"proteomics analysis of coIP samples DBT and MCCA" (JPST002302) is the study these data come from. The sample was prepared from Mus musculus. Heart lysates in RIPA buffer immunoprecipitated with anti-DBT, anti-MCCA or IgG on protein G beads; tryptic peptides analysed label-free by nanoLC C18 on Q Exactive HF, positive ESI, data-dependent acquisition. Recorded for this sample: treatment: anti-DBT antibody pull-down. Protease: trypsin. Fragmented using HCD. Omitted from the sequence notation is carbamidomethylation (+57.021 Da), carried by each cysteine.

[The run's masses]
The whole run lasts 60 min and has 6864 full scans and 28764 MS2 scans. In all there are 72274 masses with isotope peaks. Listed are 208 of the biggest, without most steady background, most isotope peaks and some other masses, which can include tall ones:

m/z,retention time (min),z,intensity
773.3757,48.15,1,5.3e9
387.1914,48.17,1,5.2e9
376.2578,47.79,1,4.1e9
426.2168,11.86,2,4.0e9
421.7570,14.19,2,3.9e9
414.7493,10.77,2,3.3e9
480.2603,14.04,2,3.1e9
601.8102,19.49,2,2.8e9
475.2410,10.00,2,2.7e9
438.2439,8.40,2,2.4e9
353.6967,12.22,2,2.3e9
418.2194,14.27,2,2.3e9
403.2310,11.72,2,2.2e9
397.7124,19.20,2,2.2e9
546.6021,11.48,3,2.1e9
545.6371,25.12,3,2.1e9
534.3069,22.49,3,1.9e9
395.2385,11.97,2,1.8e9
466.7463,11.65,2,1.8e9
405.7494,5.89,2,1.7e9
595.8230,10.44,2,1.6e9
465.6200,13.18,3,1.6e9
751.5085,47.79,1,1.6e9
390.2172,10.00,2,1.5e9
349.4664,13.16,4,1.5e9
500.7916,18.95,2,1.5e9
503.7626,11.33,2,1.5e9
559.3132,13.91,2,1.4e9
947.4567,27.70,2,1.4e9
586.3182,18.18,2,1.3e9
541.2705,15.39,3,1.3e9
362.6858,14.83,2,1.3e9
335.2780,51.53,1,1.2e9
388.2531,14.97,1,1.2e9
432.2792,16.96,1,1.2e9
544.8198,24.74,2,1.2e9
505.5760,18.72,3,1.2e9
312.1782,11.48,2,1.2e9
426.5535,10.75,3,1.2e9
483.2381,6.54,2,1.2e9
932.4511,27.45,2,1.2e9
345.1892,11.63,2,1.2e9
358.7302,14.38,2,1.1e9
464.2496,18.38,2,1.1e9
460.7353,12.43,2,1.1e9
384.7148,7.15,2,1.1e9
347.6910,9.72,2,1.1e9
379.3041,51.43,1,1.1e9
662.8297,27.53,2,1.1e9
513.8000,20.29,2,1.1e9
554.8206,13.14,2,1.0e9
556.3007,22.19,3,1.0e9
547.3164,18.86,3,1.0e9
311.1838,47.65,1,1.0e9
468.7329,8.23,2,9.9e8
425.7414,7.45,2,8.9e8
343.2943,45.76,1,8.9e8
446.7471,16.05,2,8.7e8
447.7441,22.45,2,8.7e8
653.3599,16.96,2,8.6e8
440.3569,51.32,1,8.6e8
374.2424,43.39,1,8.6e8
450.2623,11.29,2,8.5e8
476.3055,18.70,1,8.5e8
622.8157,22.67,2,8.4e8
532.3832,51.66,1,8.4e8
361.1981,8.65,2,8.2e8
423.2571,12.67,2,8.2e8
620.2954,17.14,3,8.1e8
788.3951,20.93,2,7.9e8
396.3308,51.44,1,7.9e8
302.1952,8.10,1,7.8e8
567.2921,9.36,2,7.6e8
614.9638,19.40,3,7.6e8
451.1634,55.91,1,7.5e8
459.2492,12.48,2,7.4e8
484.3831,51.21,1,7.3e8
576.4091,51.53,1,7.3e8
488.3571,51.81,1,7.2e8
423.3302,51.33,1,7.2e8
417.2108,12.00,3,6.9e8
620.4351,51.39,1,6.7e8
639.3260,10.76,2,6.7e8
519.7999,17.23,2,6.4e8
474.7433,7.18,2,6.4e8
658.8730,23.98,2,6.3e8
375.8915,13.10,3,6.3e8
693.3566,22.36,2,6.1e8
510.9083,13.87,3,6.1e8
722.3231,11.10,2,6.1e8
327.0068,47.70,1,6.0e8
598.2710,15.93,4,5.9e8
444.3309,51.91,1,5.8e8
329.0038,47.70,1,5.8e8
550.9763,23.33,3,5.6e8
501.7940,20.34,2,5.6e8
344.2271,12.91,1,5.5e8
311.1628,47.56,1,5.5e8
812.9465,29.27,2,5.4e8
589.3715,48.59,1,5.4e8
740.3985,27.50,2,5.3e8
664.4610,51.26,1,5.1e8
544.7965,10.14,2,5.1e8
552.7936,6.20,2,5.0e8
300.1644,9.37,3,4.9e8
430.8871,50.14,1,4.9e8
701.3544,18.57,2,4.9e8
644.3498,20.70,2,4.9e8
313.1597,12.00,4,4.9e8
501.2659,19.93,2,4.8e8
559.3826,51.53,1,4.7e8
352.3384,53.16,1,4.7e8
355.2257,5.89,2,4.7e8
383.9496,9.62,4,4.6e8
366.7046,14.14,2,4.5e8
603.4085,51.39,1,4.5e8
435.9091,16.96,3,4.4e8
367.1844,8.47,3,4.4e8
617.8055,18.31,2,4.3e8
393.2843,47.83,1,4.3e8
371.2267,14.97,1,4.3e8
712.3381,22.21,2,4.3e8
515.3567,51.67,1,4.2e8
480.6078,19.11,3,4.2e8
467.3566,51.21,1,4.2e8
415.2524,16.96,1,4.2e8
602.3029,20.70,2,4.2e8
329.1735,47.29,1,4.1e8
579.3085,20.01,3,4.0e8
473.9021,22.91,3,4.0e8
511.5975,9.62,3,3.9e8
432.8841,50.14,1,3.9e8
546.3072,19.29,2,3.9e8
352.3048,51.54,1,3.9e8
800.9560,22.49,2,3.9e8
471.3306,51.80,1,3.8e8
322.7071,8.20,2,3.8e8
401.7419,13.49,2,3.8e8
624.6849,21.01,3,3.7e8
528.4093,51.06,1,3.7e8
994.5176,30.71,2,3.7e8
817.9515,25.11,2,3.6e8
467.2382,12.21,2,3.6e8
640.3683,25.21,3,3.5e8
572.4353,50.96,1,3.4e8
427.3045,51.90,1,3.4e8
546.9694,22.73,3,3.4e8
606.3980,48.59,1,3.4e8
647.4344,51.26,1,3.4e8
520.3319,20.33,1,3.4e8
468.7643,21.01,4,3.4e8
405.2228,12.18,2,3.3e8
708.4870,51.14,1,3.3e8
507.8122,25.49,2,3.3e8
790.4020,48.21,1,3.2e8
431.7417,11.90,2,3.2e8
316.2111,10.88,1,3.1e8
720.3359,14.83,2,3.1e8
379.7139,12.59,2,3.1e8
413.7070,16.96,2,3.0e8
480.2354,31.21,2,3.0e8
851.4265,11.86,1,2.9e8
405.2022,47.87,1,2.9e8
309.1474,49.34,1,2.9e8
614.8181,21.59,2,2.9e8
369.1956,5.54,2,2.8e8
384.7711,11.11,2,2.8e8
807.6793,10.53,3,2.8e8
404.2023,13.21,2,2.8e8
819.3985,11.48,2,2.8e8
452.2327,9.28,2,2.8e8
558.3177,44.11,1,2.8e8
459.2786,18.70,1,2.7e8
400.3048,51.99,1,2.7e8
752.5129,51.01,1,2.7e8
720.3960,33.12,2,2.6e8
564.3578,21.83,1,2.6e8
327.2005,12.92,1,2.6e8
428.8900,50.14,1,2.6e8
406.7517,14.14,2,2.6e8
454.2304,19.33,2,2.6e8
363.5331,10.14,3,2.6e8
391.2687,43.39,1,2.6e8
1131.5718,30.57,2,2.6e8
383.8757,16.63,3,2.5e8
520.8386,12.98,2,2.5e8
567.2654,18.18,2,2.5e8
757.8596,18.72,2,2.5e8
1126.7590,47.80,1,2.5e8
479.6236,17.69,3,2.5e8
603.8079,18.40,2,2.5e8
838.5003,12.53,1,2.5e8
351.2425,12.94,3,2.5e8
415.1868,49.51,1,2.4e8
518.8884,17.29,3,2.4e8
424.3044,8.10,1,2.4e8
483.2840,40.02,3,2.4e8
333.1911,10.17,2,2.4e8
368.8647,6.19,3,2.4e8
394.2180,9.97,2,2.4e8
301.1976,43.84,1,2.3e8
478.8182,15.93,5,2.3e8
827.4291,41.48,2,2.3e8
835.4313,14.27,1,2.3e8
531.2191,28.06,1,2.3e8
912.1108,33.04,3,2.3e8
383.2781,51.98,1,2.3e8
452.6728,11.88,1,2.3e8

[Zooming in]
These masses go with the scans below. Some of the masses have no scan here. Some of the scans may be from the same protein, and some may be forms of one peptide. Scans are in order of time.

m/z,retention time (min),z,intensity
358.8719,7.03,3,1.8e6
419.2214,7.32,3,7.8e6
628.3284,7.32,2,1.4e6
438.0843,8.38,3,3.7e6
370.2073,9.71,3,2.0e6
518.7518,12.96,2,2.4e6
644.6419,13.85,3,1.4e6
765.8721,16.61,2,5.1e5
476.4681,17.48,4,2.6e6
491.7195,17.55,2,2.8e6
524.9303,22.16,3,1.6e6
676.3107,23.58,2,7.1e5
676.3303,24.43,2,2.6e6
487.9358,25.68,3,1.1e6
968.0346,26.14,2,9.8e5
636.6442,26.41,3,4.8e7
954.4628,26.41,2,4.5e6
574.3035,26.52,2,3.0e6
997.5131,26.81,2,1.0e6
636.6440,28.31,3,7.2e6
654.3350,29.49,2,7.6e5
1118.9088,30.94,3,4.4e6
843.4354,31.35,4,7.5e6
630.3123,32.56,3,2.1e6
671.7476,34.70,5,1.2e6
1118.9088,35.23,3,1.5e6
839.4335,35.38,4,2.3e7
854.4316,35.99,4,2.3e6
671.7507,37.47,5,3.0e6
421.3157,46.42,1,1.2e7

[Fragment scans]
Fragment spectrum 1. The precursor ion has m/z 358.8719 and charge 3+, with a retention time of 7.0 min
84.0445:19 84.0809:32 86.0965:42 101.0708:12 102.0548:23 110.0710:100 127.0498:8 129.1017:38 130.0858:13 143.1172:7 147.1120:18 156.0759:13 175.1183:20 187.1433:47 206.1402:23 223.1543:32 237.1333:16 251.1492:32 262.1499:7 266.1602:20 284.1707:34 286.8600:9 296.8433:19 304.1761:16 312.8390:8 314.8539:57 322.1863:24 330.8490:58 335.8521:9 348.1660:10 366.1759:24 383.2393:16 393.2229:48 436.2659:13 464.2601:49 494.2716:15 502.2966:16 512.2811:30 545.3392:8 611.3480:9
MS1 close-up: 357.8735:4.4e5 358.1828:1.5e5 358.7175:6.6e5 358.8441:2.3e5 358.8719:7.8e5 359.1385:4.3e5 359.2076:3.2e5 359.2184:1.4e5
Hits: {"HIAAAVEVHK": 0.99}
Ion assignments: 84.0445 [imm E-H2O] | 84.0809 [imm K-NH3] | 86.0965 [imm L/I] | 102.0548 [imm E] | 110.0710 [imm H] | 129.1017 [y1-H2O] | 130.0858 [y1-NH3] | 147.1120 [y1] | 223.1543 [a2] | 237.1333 [internal VH] | 251.1492 [b2] | 266.1602 [y2-H2O] | 284.1707 [y2] | 304.1761 [b3-H2O] | 322.1863 [b3] | 348.1660 [internal EVH-H2O] | 366.1759 [internal EVH] | 383.2393 [y3] | 393.2229 [b4] | 436.2659 [a5] | 464.2601 [b5] | 494.2716 [y4-H2O] | 512.2811 [y4] | 611.3480 [y5]

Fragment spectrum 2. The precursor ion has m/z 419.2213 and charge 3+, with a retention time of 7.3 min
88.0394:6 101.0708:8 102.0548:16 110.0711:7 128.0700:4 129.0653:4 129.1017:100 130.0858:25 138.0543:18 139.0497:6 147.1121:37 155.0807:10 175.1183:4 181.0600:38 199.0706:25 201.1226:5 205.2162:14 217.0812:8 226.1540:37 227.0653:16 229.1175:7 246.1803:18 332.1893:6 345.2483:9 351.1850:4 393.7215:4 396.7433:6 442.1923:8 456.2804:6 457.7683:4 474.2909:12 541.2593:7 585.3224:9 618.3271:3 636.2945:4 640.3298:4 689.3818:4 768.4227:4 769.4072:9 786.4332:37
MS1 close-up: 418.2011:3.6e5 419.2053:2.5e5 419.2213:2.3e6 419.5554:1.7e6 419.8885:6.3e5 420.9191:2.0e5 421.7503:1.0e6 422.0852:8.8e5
Hits: {"EDPKPSQEVVK": 0.99}
Ion assignments: 88.0394 [imm D] | 101.0708 [imm Q] | 102.0548 [a1] | 129.1017 [y1-H2O] | 130.0858 [y1-NH3] | 147.1121 [y1] | 201.1226 [internal EV-CO] | 217.0812 [a2] | 226.1540 [internal PK] | 227.0653 [b2-H2O] | 229.1175 [internal EV] | 246.1803 [y2] | 345.2483 [y3] | 393.7215 [y7++] | 442.1923 [internal PSQE] | 456.2804 [y4-H2O] | 457.7683 [y8++] | 474.2909 [y4] | 541.2593 [internal PSQEV] | 585.3224 [y5-NH3] | 636.2945 [b6-H2O] | 640.3298 [internal PSQEVV] | 689.3818 [y6] | 768.4227 [y7-H2O] | 769.4072 [y7-NH3] | 786.4332 [y7]

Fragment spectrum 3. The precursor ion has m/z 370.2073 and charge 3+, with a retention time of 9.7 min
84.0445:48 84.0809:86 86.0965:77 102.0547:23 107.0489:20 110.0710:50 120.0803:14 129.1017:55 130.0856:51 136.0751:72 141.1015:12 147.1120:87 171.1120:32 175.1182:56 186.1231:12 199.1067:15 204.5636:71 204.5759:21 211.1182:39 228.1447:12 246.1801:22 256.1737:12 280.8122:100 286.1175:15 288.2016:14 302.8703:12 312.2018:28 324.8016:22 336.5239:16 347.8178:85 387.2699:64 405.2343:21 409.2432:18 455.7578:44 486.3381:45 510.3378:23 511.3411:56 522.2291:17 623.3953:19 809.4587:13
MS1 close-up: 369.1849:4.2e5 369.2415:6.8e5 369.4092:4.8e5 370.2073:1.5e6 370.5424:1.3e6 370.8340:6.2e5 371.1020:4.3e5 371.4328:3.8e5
Hits: {"TPTGEHVVLR": 0.99}
Ion assignments: 84.0445 [imm E-H2O] | 86.0965 [imm L/I] | 102.0547 [imm E] | 110.0710 [imm H] | 171.1120 [a2] | 175.1182 [y1] | 199.1067 [b2] | 288.2016 [y2] | 312.2018 [y5++] | 336.5239 [y9+++] | 387.2699 [y3] | 405.2343 [y7++] | 455.7578 [y8++] | 486.3381 [y4] | 522.2291 [internal PTGEH] | 623.3953 [y5] | 809.4587 [y7]

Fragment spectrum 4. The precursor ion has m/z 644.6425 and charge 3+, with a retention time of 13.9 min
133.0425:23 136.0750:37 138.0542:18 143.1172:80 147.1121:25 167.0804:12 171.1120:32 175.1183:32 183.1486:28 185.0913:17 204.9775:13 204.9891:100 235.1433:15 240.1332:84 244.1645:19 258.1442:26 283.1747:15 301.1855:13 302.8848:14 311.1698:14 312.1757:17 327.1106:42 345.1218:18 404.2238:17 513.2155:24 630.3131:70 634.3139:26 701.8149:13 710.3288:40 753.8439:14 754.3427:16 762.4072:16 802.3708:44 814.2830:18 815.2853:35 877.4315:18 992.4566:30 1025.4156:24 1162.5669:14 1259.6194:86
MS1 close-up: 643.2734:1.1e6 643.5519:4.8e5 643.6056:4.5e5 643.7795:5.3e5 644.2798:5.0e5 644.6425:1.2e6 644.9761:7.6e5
Hits: {"GLSAPSCPGLDDKTEASAR": 0.99}
Ion assignments: 133.0425 [imm C(cam)] | 143.1172 [a2] | 167.0804 [internal PS-H2O] | 171.1120 [b2] | 175.1183 [y1] | 185.0913 [internal PS] | 240.1332 [b3-H2O] | 258.1442 [b3] | 311.1698 [b4-H2O] | 327.1106 [internal PSC-H2O] | 345.1218 [internal PSC] | 404.2238 [y4] | 630.3131 [y12++] | 634.3139 [y6] | 701.8149 [y13-NH3++] | 710.3288 [y13++] | 753.8439 [y14++] | 754.3427 [y14++ iso1] | 762.4072 [y7] | 802.3708 [y15++] | 877.4315 [y8] | 992.4566 [y9] | 1162.5669 [y11] | 1259.6194 [y12]

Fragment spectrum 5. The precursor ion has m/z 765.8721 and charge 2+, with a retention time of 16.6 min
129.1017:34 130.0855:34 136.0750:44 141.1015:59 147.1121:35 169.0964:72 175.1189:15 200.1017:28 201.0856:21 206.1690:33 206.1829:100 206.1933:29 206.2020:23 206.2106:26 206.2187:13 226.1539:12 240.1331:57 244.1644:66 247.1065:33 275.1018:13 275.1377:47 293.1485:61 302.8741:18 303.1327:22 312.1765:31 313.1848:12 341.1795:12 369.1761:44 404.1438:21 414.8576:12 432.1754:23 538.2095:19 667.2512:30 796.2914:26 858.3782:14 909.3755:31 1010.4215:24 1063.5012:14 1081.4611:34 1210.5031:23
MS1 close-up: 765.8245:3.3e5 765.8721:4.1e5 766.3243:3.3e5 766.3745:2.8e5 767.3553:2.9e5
Hits: {"[+26.0157]-AAAEVNQEYGLDPK": 0.40}
Ion assignments: 129.1017 [y1-H2O] | 130.0855 [y1-NH3] | 136.0750 [imm Y] | 141.1015 [a2] | 147.1121 [y1] | 169.0964 [b2] | 226.1539 [y2-H2O] | 240.1331 [b3] | 244.1644 [y2] | 341.1795 [y3-H2O] | 369.1761 [b4] | 1063.5012 [y9]

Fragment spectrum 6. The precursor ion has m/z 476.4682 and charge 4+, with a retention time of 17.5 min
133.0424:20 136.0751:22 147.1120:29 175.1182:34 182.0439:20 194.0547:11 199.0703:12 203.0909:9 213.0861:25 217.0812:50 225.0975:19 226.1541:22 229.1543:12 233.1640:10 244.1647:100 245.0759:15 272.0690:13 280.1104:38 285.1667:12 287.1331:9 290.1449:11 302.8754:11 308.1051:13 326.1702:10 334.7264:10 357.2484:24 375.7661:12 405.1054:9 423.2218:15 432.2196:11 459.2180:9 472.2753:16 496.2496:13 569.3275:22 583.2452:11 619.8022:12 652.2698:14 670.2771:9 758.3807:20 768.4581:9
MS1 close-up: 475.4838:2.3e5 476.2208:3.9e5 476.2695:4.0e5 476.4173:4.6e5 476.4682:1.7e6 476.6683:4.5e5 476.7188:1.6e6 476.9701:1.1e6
Hits: {"N[+0.9840]ECFLSHKDDSPDLPK": 0.98}
Ion assignments: 133.0424 [imm C(cam)] | 147.1120 [y1] | 217.0812 [a2] | 226.1541 [y2-H2O] | 244.1647 [y2] | 245.0759 [b2] | 285.1667 [y5++] | 326.1702 [internal PDL] | 357.2484 [y3] | 405.1054 [b3] | 423.2218 [internal PDLP] | 472.2753 [y4] | 569.3275 [y5] | 619.8022 [y11++]

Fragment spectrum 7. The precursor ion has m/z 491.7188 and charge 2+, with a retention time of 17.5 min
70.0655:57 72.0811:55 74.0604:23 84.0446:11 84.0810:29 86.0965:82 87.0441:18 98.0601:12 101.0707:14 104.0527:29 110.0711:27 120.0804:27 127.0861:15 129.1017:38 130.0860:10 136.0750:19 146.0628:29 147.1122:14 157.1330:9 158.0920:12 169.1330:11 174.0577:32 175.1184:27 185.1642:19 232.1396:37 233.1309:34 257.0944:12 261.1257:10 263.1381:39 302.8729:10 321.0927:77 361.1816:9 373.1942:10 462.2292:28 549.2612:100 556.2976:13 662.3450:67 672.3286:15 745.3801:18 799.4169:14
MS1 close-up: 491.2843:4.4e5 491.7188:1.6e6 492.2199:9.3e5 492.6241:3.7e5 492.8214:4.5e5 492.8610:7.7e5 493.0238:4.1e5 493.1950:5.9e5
Hits: {"[+42.0106]-MM[+15.9949]LSTEGR": 0.95}
Ion assignments: 74.0604 [imm T] | 84.0446 [imm E-H2O] | 86.0965 [imm L/I] | 104.0527 [imm M] | 146.0628 [a1] | 158.0920 [y1-NH3] | 174.0577 [b1] | 175.1184 [y1] | 232.1396 [y2] | 233.1309 [internal M[+15.9949]L-CO] | 257.0944 [b2-CH4SO] | 261.1257 [internal M[+15.9949]L] | 321.0927 [b2] | 361.1816 [y3] | 462.2292 [y4] | 549.2612 [y5] | 662.3450 [y6] | 745.3801 [y7-CH4SO]

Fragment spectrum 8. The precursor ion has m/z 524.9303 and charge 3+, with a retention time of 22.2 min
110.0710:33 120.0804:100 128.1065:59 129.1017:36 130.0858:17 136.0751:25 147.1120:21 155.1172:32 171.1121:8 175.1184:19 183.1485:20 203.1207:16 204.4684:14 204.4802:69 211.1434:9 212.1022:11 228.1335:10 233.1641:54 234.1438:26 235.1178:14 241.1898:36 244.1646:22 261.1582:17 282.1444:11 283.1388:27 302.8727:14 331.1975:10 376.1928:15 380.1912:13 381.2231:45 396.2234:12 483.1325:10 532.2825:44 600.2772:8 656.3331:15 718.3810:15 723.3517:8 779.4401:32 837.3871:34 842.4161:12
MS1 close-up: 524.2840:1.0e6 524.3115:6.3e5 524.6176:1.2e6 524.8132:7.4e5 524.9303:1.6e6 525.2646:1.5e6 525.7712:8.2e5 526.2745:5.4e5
Hits: {"LFINNEWHDAVSK": 0.99}
Ion assignments: 110.0710 [imm H] | 120.0804 [imm F] | 129.1017 [y1-H2O] | 130.0858 [y1-NH3] | 147.1120 [y1] | 233.1641 [a2] | 234.1438 [y2] | 261.1582 [b2] | 600.2772 [y10++] | 656.3331 [y6] | 842.4161 [y7]

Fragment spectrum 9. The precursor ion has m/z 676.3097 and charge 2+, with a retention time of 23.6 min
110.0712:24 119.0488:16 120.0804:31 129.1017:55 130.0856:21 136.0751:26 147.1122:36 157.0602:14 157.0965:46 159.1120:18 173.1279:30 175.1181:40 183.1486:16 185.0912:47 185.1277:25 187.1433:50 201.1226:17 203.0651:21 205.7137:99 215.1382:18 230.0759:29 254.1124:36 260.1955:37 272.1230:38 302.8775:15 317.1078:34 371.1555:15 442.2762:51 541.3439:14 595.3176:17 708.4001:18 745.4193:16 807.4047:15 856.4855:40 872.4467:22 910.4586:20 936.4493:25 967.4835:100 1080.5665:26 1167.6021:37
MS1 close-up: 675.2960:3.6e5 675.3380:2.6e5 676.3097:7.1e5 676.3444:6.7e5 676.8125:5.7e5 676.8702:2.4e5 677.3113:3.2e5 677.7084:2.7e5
Hits: {"[+27.9949]-SNSVEM[+15.9949]DWVLK": 0.25, "S[+27.9949]NSVEM[+15.9949]DWVLK": 0.15}
Ion assignments, taking the likeliest candidate: 129.1017 [y1-H2O] | 130.0856 [y1-NH3] | 147.1122 [y1] | 230.0759 [b2] | 260.1955 [y2] | 317.1078 [b3] | 807.4047 [y6] | 872.4467 [y7-CH4SO] | 936.4493 [y7]

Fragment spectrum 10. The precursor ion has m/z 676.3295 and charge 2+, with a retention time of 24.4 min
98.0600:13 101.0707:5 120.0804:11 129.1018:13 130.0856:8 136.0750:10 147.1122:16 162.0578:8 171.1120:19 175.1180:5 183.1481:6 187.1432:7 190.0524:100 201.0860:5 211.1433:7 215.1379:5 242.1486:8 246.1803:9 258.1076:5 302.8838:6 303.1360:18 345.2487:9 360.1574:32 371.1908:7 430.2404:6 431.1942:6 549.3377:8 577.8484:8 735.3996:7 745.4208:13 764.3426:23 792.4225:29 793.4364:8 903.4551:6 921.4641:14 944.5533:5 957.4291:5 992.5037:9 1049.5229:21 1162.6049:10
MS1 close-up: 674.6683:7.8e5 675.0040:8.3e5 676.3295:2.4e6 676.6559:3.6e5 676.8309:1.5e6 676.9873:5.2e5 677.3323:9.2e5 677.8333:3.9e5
Hits: {"[+42.0106]-M[+15.9949]LGAEGGEGFVVK": 0.99}
Ion assignments: 120.0804 [imm F] | 129.1018 [y1-H2O] | 130.0856 [y1-NH3] | 147.1122 [y1] | 162.0578 [a1] | 171.1120 [internal LG] | 190.0524 [b1] | 201.0860 [internal AE] | 242.1486 [internal LGA] | 246.1803 [y2] | 258.1076 [internal GAE] | 303.1360 [b2] | 345.2487 [y3] | 360.1574 [b3] | 371.1908 [internal LGAE] | 431.1942 [b4] | 549.3377 [y5] | 735.3996 [y7] | 792.4225 [y8] | 903.4551 [y9-H2O] | 921.4641 [y9] | 992.5037 [y10] | 1049.5229 [y11] | 1162.6049 [y12]

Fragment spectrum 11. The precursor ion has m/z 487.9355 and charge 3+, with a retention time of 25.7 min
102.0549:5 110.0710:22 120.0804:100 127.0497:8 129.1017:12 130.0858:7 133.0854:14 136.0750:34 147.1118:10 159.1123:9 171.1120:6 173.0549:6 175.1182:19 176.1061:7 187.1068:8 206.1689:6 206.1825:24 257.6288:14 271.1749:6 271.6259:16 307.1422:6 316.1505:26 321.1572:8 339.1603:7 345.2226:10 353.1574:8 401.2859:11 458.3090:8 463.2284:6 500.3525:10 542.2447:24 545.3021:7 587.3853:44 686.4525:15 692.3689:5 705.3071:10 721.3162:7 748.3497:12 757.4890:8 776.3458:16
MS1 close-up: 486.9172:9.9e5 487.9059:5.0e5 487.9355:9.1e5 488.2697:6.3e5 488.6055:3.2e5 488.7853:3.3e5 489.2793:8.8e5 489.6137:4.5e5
Hits: {"RHPEYAVSVLLR with a sodium ion in place of a proton (+21.982 Da) (unlocalised)": 0.90}
Ion assignments: 110.0710 [imm H] | 136.0750 [imm Y] | 171.1120 [internal AV] | 175.1182 [y1] | 187.1068 [b3-H2O++] | 271.1749 [y2-NH3] | 271.6259 [b4++] | 353.1574 [b5++] | 401.2859 [y3] | 500.3525 [y4] | 542.2447 [b4] | 587.3853 [y5] | 686.4525 [y6] | 705.3071 [b5] | 748.3497 [a6] | 757.4890 [y7] | 776.3458 [b6]

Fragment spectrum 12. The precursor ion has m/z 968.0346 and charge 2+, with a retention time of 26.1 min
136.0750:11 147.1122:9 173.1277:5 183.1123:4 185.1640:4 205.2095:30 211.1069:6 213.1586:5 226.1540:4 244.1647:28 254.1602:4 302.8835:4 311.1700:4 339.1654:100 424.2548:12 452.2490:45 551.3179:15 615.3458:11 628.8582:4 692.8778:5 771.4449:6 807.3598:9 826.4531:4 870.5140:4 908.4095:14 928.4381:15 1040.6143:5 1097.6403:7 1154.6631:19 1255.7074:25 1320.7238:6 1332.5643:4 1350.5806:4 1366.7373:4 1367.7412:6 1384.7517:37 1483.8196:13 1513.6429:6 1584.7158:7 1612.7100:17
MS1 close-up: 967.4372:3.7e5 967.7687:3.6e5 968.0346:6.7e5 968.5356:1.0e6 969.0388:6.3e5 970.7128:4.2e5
Hits: {"[-17.0265]-QVQLVETGGGLVRPGNSLK": 0.99}
Ion assignments: 147.1122 [y1] | 183.1123 [a2] | 185.1640 [internal LV-CO] | 211.1069 [b2] | 213.1586 [internal LV] | 254.1602 [internal RP] | 311.1700 [a3] | 339.1654 [b3] | 424.2548 [a4] | 452.2490 [b4] | 551.3179 [b5] | 615.3458 [y6] | 692.8778 [y14++] | 771.4449 [y7] | 870.5140 [y8] | 1040.6143 [y10] | 1097.6403 [y11] | 1154.6631 [y12] | 1255.7074 [y13] | 1320.7238 [b13] | 1366.7373 [y14-H2O] | 1367.7412 [y14-H2O iso1] | 1384.7517 [y14] | 1483.8196 [y15]

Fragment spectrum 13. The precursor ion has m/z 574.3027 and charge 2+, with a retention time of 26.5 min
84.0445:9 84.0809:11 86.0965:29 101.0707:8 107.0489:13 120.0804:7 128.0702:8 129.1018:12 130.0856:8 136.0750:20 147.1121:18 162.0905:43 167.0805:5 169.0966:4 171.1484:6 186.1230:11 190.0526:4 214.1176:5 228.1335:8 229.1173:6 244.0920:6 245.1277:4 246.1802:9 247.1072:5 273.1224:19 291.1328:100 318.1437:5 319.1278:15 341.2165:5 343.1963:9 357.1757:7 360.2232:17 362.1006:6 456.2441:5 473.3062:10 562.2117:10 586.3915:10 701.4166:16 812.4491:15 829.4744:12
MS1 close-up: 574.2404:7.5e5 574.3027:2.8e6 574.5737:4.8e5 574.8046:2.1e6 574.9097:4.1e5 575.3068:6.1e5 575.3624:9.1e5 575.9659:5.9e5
Hits: {"[+26.0157]-EYQDLLNVK": 0.90}
Ion assignments: 84.0445 [imm E-H2O] | 84.0809 [imm K-NH3] | 86.0965 [imm L/I] | 101.0707 [imm Q] | 128.0702 [a1] | 129.1018 [y1-H2O] | 130.0856 [y1-NH3] | 136.0750 [imm Y] | 147.1121 [y1] | 186.1230 [internal NV-CO] | 214.1176 [internal NV] | 228.1335 [internal LN] | 229.1173 [internal DL] | 244.0920 [internal QD] | 246.1802 [y2] | 291.1328 [a2] | 319.1278 [b2] | 341.2165 [internal LLN] | 343.1963 [y3-NH3] | 357.1757 [internal QDL] | 360.2232 [y3] | 456.2441 [internal DLLN] | 473.3062 [y4] | 562.2117 [b4] | 586.3915 [y5] | 701.4166 [y6] | 812.4491 [y7-NH3] | 829.4744 [y7]

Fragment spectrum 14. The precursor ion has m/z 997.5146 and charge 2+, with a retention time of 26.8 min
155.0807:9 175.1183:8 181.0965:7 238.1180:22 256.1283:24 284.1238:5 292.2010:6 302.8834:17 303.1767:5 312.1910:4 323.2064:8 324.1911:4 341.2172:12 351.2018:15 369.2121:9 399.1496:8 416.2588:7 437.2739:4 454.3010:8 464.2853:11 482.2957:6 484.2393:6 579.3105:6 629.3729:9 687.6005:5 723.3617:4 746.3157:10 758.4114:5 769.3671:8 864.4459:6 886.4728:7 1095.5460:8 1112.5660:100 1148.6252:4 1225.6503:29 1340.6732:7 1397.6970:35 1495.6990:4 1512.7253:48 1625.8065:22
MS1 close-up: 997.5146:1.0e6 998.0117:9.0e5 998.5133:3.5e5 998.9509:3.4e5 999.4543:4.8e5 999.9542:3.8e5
Hits: {"GPTLLDGDLPEQENVLQR": 0.99}
Ion assignments: 155.0807 [b2] | 175.1183 [y1] | 238.1180 [b3-H2O] | 256.1283 [b3] | 303.1767 [y2] | 312.1910 [internal PTL] | 341.2172 [a4] | 351.2018 [b4-H2O] | 369.2121 [b4] | 416.2588 [y3] | 454.3010 [a5] | 464.2853 [b5-H2O] | 482.2957 [b5] | 579.3105 [b6-H2O] | 629.3729 [y5] | 758.4114 [y6] | 769.3671 [b8] | 864.4459 [b9-H2O] | 886.4728 [y7] | 1095.5460 [y9-NH3] | 1112.5660 [y9] | 1225.6503 [y10] | 1340.6732 [y11] | 1397.6970 [y12] | 1495.6990 [y13-NH3] | 1512.7253 [y13] | 1625.8065 [y14]

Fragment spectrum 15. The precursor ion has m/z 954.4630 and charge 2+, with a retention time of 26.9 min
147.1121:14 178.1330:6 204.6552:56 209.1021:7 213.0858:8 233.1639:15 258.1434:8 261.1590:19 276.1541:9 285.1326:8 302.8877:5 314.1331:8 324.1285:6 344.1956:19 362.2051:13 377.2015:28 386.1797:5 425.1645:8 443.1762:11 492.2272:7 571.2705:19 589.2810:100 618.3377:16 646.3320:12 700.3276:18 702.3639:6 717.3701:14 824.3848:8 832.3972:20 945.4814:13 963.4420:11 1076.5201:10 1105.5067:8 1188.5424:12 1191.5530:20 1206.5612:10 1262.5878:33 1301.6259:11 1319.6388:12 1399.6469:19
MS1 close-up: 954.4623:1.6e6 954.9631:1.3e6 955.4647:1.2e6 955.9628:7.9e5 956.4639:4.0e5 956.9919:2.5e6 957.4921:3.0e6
Hits: {"LFTFHADICTLPDTEK": 0.99}
Ion assignments: 147.1121 [y1] | 209.1021 [internal HA] | 213.0858 [internal PD] | 233.1639 [a2] | 258.1434 [y2-H2O] | 261.1590 [b2] | 276.1541 [y2] | 285.1326 [internal FH] | 314.1331 [internal PDT] | 324.1285 [internal HAD] | 344.1956 [b3-H2O] | 362.2051 [b3] | 377.2015 [y3] | 386.1797 [internal TFH] | 443.1762 [internal PDTE] | 492.2272 [y4] | 571.2705 [y5-H2O] | 589.2810 [y5] | 618.3377 [a5] | 646.3320 [b5] | 700.3276 [y12++] | 702.3639 [y6] | 717.3701 [b6] | 824.3848 [y14++] | 832.3972 [b7] | 945.4814 [b8] | 963.4420 [y8] | 1076.5201 [y9] | 1105.5067 [b9] | 1188.5424 [b10-H2O] | 1191.5530 [y10] | 1206.5612 [b10] | 1262.5878 [y11] | 1301.6259 [b11-H2O] | 1319.6388 [b11] | 1399.6469 [y12]

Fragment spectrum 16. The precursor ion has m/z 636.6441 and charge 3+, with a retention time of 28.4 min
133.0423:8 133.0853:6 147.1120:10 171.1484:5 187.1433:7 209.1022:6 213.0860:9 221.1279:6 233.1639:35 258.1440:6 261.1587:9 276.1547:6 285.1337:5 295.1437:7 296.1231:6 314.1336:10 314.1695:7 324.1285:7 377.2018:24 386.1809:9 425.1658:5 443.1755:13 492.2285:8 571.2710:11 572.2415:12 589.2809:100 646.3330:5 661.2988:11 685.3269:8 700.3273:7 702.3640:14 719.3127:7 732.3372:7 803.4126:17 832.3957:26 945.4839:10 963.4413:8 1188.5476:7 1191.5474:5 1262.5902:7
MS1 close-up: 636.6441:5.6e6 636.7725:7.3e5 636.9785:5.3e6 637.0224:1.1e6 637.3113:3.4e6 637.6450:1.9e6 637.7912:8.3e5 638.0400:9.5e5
Same neutral mass as scan 15, at another charge. Shared peaks include scan 15's y3, y4, y5, y6, y8, y10, y11 and y12++.
Hits: {"LFTFHADICTLPDTEK": 0.99}
Ion assignments: 133.0423 [imm C(cam)] | 147.1120 [y1] | 209.1022 [internal HA] | 213.0860 [internal PD] | 233.1639 [a2] | 258.1440 [y2-H2O] | 261.1587 [b2] | 276.1547 [y2] | 285.1337 [internal FH] | 295.1437 [y5++] | 296.1231 [internal PDT-H2O] | 314.1336 [internal PDT] | 324.1285 [internal HAD] | 377.2018 [y3] | 386.1809 [internal TFH] | 443.1755 [internal PDTE] | 492.2285 [y4] | 571.2710 [y5-H2O] | 589.2809 [y5] | 646.3330 [b5] | 700.3273 [y12++] | 702.3640 [y6] | 803.4126 [y7] | 832.3957 [b7] | 945.4839 [b8] | 963.4413 [y8] | 1188.5476 [b10-H2O] | 1191.5474 [y10] | 1262.5902 [y11]

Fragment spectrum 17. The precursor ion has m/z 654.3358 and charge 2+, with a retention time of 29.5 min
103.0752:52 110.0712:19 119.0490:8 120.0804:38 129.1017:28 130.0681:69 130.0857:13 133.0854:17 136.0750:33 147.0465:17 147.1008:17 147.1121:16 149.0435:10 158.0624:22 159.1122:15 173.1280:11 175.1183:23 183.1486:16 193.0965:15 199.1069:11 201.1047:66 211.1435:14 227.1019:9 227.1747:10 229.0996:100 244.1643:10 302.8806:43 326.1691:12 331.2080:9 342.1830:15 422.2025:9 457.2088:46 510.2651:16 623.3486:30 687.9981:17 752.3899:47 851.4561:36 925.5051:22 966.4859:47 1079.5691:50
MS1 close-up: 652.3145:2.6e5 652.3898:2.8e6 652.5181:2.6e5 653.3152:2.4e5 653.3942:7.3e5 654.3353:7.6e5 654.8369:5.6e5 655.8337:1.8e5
Hits: {"[+26.0157]-MALDVEIATYR": 0.90}
Ion assignments: 130.0681 [a1] | 136.0750 [imm Y] | 158.0624 [b1] | 175.1183 [y1] | 201.1047 [a2] | 229.0996 [b2] | 342.1830 [b3] | 422.2025 [y3-NH3] | 457.2088 [b4] | 510.2651 [y4] | 623.3486 [y5] | 752.3899 [y6] | 851.4561 [y7] | 966.4859 [y8] | 1079.5691 [y9]

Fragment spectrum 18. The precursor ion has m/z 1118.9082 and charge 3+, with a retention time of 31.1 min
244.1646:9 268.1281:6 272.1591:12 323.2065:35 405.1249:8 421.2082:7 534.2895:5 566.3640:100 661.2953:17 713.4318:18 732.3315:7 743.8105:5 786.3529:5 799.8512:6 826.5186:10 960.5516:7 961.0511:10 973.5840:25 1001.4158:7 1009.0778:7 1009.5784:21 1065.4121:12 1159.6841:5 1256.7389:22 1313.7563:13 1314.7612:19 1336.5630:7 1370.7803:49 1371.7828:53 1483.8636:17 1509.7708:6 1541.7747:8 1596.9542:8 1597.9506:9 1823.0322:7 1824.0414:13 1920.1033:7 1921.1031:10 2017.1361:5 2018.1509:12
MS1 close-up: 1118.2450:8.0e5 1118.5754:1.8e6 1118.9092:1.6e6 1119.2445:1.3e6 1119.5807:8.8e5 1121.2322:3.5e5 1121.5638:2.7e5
Hits: {"YDKLTVPDDMAANCIYLNIPSKGHVLLHR picked at isotope +1": 0.55}
Ion assignments: 960.5516 [y16++] | 961.0511 [y16++ iso1] | 1256.7389 [y11] | 1370.7803 [y12] | 1371.7828 [y12 iso1] | 1483.8636 [y13]

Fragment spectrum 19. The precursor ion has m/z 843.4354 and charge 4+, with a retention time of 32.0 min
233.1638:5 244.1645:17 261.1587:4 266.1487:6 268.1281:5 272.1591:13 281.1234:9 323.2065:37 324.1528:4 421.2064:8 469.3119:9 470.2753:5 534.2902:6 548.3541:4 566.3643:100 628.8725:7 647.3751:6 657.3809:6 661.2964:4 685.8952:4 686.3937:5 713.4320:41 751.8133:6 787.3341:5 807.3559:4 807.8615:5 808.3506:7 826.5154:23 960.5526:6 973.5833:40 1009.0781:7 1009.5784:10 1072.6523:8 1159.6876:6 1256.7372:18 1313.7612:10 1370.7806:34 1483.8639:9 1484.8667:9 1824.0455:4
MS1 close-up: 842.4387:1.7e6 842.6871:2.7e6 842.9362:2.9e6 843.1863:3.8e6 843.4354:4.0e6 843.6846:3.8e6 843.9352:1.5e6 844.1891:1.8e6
Hits: {"YDKLTVPDDM[+15.9949]AANCIYLNIPSKGHVLLHR picked at isotope +1": 0.55}
Ion assignments: 261.1587 [y4-NH3++] | 628.8725 [y11++] | 685.8952 [y12++] | 686.3937 [y12++ iso1] | 1256.7372 [y11] | 1370.7806 [y12] | 1483.8639 [y13] | 1484.8667 [y13 iso1]

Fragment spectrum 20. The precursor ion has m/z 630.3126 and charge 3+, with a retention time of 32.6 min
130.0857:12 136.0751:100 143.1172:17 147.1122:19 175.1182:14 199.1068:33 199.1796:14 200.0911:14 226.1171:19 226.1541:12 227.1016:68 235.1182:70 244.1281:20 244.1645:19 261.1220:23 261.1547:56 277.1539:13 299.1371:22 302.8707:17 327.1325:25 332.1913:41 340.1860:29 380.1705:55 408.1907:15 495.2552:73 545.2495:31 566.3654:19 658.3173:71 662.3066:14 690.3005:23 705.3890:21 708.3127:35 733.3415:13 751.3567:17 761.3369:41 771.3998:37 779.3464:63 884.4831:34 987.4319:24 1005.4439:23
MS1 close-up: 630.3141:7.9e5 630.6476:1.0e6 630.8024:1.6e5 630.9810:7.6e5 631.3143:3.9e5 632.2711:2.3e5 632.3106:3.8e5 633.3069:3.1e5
Hits: {"HPYFYAPELLYYANK": 0.99}
Ion assignments: 130.0857 [y1-NH3] | 136.0751 [imm Y] | 147.1122 [y1] | 199.1068 [internal PE-CO] | 227.1016 [internal PE] | 235.1182 [b2] | 244.1281 [y2-NH3] | 261.1220 [internal PY] | 261.1547 [y2] | 277.1539 [internal LY] | 299.1371 [internal YY-CO] | 327.1325 [internal YY] | 332.1913 [y3] | 340.1860 [internal PEL] | 380.1705 [b3-H2O] | 408.1907 [internal PYF] | 495.2552 [y4] | 545.2495 [b4] | 658.3173 [y5] | 690.3005 [b5-H2O] | 708.3127 [b5] | 751.3567 [a6] | 761.3369 [b6-H2O] | 771.3998 [y6] | 779.3464 [b6] | 884.4831 [y7] | 987.4319 [b8-H2O] | 1005.4439 [b8]

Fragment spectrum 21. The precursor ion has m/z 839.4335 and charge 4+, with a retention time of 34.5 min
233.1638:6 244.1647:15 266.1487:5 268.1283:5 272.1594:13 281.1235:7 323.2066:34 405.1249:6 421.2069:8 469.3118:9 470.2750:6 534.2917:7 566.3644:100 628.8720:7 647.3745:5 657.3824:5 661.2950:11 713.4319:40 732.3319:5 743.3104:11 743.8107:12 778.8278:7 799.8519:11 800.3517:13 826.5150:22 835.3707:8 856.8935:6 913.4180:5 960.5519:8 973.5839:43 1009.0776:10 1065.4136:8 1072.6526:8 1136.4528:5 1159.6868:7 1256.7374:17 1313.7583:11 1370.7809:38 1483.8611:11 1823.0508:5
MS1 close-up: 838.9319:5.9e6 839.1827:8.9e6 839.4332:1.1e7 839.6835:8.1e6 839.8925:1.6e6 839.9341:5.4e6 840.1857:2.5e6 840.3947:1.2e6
Hits: {"YDKLTVPDDMAANCIYLNIPSKGHVLLHR picked at isotope +1": 0.60}
Ion assignments: 628.8720 [y11++] | 1256.7374 [y11] | 1370.7809 [y12] | 1483.8611 [y13]

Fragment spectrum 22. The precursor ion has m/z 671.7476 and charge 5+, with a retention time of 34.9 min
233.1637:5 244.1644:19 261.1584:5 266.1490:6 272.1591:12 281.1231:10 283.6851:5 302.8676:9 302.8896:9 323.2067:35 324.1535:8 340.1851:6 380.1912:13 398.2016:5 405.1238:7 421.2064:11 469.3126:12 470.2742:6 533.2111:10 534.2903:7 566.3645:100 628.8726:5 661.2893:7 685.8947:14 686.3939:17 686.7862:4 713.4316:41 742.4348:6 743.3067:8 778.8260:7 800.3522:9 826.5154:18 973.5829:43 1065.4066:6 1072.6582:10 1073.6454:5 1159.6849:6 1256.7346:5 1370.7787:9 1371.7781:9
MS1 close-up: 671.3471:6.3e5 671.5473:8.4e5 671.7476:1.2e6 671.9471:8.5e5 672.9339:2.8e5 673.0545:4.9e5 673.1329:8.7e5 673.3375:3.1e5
Hits: {"YDKLTVPDDMAANCIYLNIPSKGHVLLHR picked at isotope +1": 0.60}
Ion assignments: 261.1584 [y4-NH3++] | 628.8726 [y11++] | 685.8947 [y12++] | 686.3939 [y12++ iso1] | 742.4348 [y13++] | 1256.7346 [y11] | 1370.7787 [y12] | 1371.7781 [y12 iso1]

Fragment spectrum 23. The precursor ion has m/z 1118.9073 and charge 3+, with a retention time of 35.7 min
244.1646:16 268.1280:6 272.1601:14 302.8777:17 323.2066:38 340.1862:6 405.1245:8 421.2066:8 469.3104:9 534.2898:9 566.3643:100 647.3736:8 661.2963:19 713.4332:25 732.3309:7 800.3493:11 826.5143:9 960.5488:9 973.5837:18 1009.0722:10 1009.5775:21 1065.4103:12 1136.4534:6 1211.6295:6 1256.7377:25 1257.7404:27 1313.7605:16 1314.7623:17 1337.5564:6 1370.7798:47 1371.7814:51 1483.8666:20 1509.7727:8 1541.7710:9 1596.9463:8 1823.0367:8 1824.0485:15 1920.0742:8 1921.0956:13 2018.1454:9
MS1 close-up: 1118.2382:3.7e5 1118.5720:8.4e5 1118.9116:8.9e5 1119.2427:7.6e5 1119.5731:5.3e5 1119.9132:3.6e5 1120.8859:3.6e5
Hits: {"YDKLTVPDDMAANCIYLNIPSKGHVLLHR picked at isotope +1": 0.60}
Ion assignments: 960.5488 [y16++] | 1211.6295 [y21++] | 1256.7377 [y11] | 1257.7404 [y11 iso1] | 1370.7798 [y12] | 1371.7814 [y12 iso1] | 1483.8666 [y13] | 1920.0742 [y16]

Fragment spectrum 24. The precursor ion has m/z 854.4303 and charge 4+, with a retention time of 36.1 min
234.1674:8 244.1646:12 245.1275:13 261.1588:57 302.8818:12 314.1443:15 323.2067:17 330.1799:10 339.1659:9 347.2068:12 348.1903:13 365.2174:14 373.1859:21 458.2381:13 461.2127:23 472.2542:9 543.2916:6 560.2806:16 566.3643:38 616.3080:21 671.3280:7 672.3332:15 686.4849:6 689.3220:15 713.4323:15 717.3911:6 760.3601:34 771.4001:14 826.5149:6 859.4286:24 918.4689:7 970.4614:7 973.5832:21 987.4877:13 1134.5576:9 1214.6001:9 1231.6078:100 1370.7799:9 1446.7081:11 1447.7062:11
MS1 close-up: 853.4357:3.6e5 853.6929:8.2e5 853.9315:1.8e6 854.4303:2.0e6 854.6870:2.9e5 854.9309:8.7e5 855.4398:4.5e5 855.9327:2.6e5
Hits: {"VESKYGPPCPPCPAPEFEGGPSVFLFPPKPK picked at isotope +2": 0.60}
Ion assignments: 244.1646 [y2] | 566.3643 [y5] | 713.4323 [y6] | 826.5149 [y7] | 973.5832 [y8] | 1370.7799 [y13]

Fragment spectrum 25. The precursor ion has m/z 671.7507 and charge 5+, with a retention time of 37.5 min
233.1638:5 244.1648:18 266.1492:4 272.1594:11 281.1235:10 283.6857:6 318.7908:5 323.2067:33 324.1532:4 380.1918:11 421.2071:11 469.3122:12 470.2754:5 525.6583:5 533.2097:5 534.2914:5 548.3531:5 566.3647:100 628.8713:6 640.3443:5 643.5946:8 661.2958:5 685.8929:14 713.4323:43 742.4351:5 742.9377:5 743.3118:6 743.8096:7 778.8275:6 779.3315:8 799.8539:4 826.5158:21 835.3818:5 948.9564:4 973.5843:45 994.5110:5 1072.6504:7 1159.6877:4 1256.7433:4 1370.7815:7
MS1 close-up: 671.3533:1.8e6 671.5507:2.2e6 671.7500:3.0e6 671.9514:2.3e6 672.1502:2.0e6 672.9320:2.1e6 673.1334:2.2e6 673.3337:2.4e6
Hits: {"YDKLTVPDDMAANCIYLNIPSKGHVLLHR picked at isotope +1": 0.55}
Ion assignments: 628.8713 [y11++] | 685.8929 [y12++] | 742.4351 [y13++] | 742.9377 [y13++ iso1] | 1256.7433 [y11] | 1370.7815 [y12]

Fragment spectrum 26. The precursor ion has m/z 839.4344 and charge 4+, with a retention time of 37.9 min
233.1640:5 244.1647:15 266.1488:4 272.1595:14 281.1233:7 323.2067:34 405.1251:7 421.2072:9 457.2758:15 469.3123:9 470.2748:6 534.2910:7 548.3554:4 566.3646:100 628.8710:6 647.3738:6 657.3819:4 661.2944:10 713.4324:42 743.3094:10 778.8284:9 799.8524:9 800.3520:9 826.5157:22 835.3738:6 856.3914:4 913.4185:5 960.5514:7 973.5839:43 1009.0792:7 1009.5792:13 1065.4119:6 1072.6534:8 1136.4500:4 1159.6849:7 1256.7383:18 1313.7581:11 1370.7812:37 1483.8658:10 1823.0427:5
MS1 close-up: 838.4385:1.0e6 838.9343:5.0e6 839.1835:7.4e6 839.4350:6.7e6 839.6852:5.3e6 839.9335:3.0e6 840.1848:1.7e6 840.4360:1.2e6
Hits: {"YDKLTVPDDMAANCIYLNIPSKGHVLLHR picked at isotope +1": 0.60}
Ion assignments: 628.8710 [y11++] | 1256.7383 [y11] | 1370.7812 [y12] | 1483.8658 [y13]

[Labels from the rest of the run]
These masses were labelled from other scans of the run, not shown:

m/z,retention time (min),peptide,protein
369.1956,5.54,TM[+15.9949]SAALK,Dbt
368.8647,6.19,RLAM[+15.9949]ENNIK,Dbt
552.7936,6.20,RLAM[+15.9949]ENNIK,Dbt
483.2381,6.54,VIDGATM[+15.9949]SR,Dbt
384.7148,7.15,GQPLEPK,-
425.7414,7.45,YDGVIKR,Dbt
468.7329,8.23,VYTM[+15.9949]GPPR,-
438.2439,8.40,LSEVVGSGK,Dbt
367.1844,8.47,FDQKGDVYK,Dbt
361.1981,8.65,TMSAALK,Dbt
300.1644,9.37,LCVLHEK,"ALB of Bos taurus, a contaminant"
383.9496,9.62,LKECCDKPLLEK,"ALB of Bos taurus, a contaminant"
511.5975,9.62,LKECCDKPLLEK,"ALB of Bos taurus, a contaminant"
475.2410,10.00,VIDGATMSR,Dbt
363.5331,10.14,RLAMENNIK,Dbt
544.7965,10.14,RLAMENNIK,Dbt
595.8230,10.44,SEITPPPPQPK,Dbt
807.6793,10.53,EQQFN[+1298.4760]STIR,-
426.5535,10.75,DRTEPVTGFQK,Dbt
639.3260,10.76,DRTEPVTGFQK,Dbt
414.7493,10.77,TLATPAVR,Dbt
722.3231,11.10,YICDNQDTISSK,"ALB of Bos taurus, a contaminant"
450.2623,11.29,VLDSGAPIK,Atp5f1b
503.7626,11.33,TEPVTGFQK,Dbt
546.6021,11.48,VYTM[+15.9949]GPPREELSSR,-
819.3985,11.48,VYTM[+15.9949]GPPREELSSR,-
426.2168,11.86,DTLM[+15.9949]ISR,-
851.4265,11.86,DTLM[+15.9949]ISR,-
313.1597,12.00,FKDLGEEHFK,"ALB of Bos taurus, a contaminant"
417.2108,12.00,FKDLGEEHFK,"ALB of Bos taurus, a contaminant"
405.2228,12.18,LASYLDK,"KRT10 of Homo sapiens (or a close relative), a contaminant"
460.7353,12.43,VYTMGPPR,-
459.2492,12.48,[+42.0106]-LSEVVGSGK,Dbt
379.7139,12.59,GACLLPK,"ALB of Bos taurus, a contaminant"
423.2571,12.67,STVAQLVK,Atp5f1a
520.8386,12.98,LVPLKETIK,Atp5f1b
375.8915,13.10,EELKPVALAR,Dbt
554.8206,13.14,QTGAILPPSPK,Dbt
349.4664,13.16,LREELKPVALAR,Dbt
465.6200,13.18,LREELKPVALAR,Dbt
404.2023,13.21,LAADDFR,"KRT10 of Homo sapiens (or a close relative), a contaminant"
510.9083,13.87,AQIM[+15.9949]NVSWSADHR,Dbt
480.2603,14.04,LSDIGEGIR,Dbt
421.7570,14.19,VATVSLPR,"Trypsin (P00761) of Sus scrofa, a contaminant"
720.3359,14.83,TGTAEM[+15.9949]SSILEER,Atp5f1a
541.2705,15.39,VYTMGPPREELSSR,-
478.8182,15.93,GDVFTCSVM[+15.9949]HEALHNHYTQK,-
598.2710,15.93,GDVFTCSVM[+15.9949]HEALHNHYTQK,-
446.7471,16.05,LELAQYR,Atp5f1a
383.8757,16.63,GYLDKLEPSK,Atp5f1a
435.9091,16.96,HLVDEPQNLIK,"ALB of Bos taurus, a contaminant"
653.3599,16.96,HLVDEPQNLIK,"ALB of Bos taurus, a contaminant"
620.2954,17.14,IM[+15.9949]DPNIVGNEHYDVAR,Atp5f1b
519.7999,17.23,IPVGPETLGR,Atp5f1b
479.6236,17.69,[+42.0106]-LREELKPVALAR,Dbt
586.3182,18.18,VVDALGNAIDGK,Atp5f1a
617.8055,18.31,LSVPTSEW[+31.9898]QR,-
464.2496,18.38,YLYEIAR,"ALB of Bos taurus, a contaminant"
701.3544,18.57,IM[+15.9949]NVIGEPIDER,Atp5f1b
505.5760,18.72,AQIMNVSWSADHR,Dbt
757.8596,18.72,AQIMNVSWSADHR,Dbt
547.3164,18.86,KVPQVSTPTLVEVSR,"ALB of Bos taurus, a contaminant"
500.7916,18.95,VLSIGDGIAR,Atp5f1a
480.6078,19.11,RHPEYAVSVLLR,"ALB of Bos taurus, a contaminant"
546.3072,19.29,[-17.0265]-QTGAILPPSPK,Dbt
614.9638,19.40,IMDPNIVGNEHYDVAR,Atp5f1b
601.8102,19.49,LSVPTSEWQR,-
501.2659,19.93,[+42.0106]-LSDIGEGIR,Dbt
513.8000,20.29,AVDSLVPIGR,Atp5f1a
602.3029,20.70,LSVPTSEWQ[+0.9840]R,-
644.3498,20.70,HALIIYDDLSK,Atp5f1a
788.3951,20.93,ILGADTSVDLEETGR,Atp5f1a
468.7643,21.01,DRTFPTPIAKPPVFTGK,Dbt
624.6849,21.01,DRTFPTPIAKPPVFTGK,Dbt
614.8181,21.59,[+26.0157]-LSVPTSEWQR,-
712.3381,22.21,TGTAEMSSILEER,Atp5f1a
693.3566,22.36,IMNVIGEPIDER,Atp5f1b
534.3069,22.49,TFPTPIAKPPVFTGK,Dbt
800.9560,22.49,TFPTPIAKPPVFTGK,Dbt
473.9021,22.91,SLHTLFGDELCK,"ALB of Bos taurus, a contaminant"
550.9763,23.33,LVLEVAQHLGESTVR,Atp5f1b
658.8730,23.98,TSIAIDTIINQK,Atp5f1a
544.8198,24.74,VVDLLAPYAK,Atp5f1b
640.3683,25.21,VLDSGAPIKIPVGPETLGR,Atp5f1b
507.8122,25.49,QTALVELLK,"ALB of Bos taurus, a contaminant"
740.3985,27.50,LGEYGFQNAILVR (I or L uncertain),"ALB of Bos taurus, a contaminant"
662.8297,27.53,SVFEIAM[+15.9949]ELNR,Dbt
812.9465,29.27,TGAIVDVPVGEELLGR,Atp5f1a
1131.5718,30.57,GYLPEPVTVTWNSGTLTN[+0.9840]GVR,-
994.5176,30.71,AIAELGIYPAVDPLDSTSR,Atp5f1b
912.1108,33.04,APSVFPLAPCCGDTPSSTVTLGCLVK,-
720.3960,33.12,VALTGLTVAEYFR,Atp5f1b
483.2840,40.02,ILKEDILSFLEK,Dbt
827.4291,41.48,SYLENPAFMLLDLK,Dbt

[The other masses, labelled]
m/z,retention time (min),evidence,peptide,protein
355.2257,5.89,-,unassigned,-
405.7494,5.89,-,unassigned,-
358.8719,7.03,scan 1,HIAAAVEVHK,Fh
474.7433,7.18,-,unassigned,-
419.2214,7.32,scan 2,EDPKPSQEVVK,Smyd1
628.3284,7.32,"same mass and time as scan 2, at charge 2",EDPKPSQEVVK,Smyd1
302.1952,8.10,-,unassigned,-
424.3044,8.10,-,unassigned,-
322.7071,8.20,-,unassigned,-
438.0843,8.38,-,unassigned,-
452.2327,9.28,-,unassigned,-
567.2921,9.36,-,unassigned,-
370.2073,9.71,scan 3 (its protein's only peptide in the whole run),TPTGEHVVLR,Foxred1 (rests on one peptide)
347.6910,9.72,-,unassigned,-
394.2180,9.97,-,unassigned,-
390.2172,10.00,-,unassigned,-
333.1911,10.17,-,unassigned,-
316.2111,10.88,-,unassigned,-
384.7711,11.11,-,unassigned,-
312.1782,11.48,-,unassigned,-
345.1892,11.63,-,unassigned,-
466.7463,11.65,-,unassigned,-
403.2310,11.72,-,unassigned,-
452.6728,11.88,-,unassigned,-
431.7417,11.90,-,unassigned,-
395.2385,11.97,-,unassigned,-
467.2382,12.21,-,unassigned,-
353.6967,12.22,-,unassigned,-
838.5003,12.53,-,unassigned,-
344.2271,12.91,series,"likely an ethoxylated polymer, one of a series with steps of C2H4O",-
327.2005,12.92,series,"likely an ethoxylated polymer, one of a series with steps of C2H4O",-
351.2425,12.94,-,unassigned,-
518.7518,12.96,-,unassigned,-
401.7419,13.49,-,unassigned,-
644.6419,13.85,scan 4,GLSAPSCPGLDDKTEASAR,Plin1
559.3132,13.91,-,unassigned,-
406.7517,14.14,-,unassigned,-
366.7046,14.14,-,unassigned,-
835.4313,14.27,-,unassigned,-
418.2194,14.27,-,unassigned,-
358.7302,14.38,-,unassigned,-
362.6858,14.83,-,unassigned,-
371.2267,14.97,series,"likely an ethoxylated polymer, one of a series with steps of C2H4O",-
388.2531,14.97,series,"likely an ethoxylated polymer, one of a series with steps of C2H4O",-
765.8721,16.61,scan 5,[+26.0157]-AAAEVNQEYGLDPK (only a guess),"Fh, if the peptide is right"
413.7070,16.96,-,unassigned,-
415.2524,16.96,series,"likely an ethoxylated polymer, one of a series with steps of C2H4O",-
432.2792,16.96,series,"likely an ethoxylated polymer, one of a series with steps of C2H4O",-
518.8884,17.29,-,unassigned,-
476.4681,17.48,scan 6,N[+0.9840]ECFLSHKDDSPDLPK,"ALB of Bos taurus, a contaminant"
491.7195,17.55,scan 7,[+42.0106]-MM[+15.9949]LSTEGR,Hnrnph2
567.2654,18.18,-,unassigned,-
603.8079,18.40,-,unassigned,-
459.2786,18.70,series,"likely an ethoxylated polymer, one of a series with steps of C2H4O",-
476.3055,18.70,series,"likely an ethoxylated polymer, one of a series with steps of C2H4O",-
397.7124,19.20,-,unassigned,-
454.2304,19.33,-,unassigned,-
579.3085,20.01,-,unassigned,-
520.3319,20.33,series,"likely an ethoxylated polymer, one of a series with steps of C2H4O",-
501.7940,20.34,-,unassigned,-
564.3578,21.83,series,"likely an ethoxylated polymer, one of a series with steps of C2H4O",-
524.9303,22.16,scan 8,LFINNEWHDAVSK,Aldh1b1
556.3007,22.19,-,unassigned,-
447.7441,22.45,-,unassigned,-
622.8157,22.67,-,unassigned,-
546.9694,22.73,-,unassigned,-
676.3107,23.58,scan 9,[+27.9949]-SNSVEM[+15.9949]DWVLK (only a guess),"Hnrnph2, if the peptide is right"
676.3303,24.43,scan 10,[+42.0106]-M[+15.9949]LGAEGGEGFVVK,Hnrnph1
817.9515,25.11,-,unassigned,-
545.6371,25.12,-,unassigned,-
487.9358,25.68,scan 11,RHPEYAVSVLLR with a sodium ion in place of a proton (+21.982 Da); the site is not settled,"ALB of Bos taurus, a contaminant"
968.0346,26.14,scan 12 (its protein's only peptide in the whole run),[-17.0265]-QVQLVETGGGLVRPGNSLK,Anti-V3 immunglobulin heavy chain (A0A978W7C8) (rests on one peptide)
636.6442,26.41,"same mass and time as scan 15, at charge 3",LFTFHADICTLPDTEK,"ALB of Bos taurus, a contaminant"
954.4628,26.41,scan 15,LFTFHADICTLPDTEK,"ALB of Bos taurus, a contaminant"
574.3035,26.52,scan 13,[+26.0157]-EYQDLLNVK,Des (or a close relative)
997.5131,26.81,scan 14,GPTLLDGDLPEQENVLQR,Plin1
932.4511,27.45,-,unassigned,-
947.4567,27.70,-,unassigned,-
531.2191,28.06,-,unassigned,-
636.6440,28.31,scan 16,LFTFHADICTLPDTEK,"ALB of Bos taurus, a contaminant"
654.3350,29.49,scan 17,[+26.0157]-MALDVEIATYR,Des
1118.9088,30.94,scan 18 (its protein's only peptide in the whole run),YDKLTVPDDMAANCIYLNIPSKGHVLLHR picked at isotope +1 (uncertain),"Ddah1, if the peptide is right (rests on one peptide)"
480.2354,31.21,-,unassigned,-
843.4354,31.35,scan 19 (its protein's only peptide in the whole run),YDKLTVPDDM[+15.9949]AANCIYLNIPSKGHVLLHR picked at isotope +1 (uncertain),"Ddah1, if the peptide is right (rests on one peptide)"
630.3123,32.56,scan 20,HPYFYAPELLYYANK,"ALB of Bos taurus, a contaminant"
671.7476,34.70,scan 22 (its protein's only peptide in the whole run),YDKLTVPDDMAANCIYLNIPSKGHVLLHR picked at isotope +1 (uncertain),"Ddah1, if the peptide is right (rests on one peptide)"
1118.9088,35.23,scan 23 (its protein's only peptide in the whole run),YDKLTVPDDMAANCIYLNIPSKGHVLLHR picked at isotope +1 (uncertain),"Ddah1, if the peptide is right (rests on one peptide)"
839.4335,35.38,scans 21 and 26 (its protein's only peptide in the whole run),YDKLTVPDDMAANCIYLNIPSKGHVLLHR picked at isotope +1 (uncertain),"Ddah1, if the peptide is right (rests on one peptide)"
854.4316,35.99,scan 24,VESKYGPPCPPCPAPEFEGGPSVFLFPPKPK picked at isotope +2 (uncertain),"Anti-dectin-1 15E2 heavy chain (A0A097PUH2), if the peptide is right"
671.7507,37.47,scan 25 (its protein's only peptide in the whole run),YDKLTVPDDMAANCIYLNIPSKGHVLLHR picked at isotope +1 (uncertain),"Ddah1, if the peptide is right (rests on one peptide)"
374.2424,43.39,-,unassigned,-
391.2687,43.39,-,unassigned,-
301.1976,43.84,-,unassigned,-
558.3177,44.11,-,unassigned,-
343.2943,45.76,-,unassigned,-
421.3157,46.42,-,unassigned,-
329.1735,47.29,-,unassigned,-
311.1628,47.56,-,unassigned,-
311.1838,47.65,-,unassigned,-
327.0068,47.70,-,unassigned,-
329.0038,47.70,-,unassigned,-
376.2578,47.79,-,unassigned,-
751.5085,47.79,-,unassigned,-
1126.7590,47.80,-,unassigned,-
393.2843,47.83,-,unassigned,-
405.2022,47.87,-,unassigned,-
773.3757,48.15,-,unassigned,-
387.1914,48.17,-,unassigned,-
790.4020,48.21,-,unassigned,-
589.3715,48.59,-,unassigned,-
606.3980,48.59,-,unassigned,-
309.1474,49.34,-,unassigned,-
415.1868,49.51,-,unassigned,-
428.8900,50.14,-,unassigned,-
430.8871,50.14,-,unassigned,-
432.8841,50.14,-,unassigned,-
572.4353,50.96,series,"likely an ethoxylated polymer, one of a series with steps of C2H4O",-
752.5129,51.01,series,"likely an ethoxylated polymer, one of a series with steps of C2H4O",-
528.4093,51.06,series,"likely an ethoxylated polymer, one of a series with steps of C2H4O",-
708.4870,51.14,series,"likely an ethoxylated polymer, one of a series with steps of C2H4O",-
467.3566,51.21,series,"likely an ethoxylated polymer, one of a series with steps of C2H4O",-
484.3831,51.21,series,"likely an ethoxylated polymer, one of a series with steps of C2H4O",-
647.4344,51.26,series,"likely an ethoxylated polymer, one of a series with steps of C2H4O",-
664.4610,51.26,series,"likely an ethoxylated polymer, one of a series with steps of C2H4O",-
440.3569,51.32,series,"likely an ethoxylated polymer, one of a series with steps of C2H4O",-
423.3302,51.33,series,"likely an ethoxylated polymer, one of a series with steps of C2H4O",-
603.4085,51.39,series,"likely an ethoxylated polymer, one of a series with steps of C2H4O",-
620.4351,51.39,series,"likely an ethoxylated polymer, one of a series with steps of C2H4O",-
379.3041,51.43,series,"likely an ethoxylated polymer, one of a series with steps of C2H4O",-
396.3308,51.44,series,"likely an ethoxylated polymer, one of a series with steps of C2H4O",-
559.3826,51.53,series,"likely an ethoxylated polymer, one of a series with steps of C2H4O",-
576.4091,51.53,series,"likely an ethoxylated polymer, one of a series with steps of C2H4O",-
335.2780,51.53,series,"likely an ethoxylated polymer, one of a series with steps of C2H4O",-
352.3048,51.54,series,"likely an ethoxylated polymer, one of a series with steps of C2H4O",-
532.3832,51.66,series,"likely an ethoxylated polymer, one of a series with steps of C2H4O",-
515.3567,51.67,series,"likely an ethoxylated polymer, one of a series with steps of C2H4O",-
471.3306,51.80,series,"likely an ethoxylated polymer, one of a series with steps of C2H4O",-
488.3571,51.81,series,"likely an ethoxylated polymer, one of a series with steps of C2H4O",-
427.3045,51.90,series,"likely an ethoxylated polymer, one of a series with steps of C2H4O",-
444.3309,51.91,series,"likely an ethoxylated polymer, one of a series with steps of C2H4O",-
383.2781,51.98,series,"likely an ethoxylated polymer, one of a series with steps of C2H4O",-
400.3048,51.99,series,"likely an ethoxylated polymer, one of a series with steps of C2H4O",-
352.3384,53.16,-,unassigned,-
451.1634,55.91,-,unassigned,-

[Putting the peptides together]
- Scans 4 and 14: 2 peptides of Perilipin-1 (Plin1, Q8CGN5). These scans cover residues 6-23 and 458-476 of its 517 residues.
- Scans 6, 11, 15, 16 and 20: 4 peptides of Albumin (ALB, P02769, Bos taurus), a common contaminant. These scans cover residues 123-138, 169-183, 360-371 and 529-544 of its 607 residues.
- Scans 13 and 17: 2 peptides of Desmin (Des, P31001). These scans cover residues 386-405 of its 469 residues. 1 of the peptides could also come from a close relative.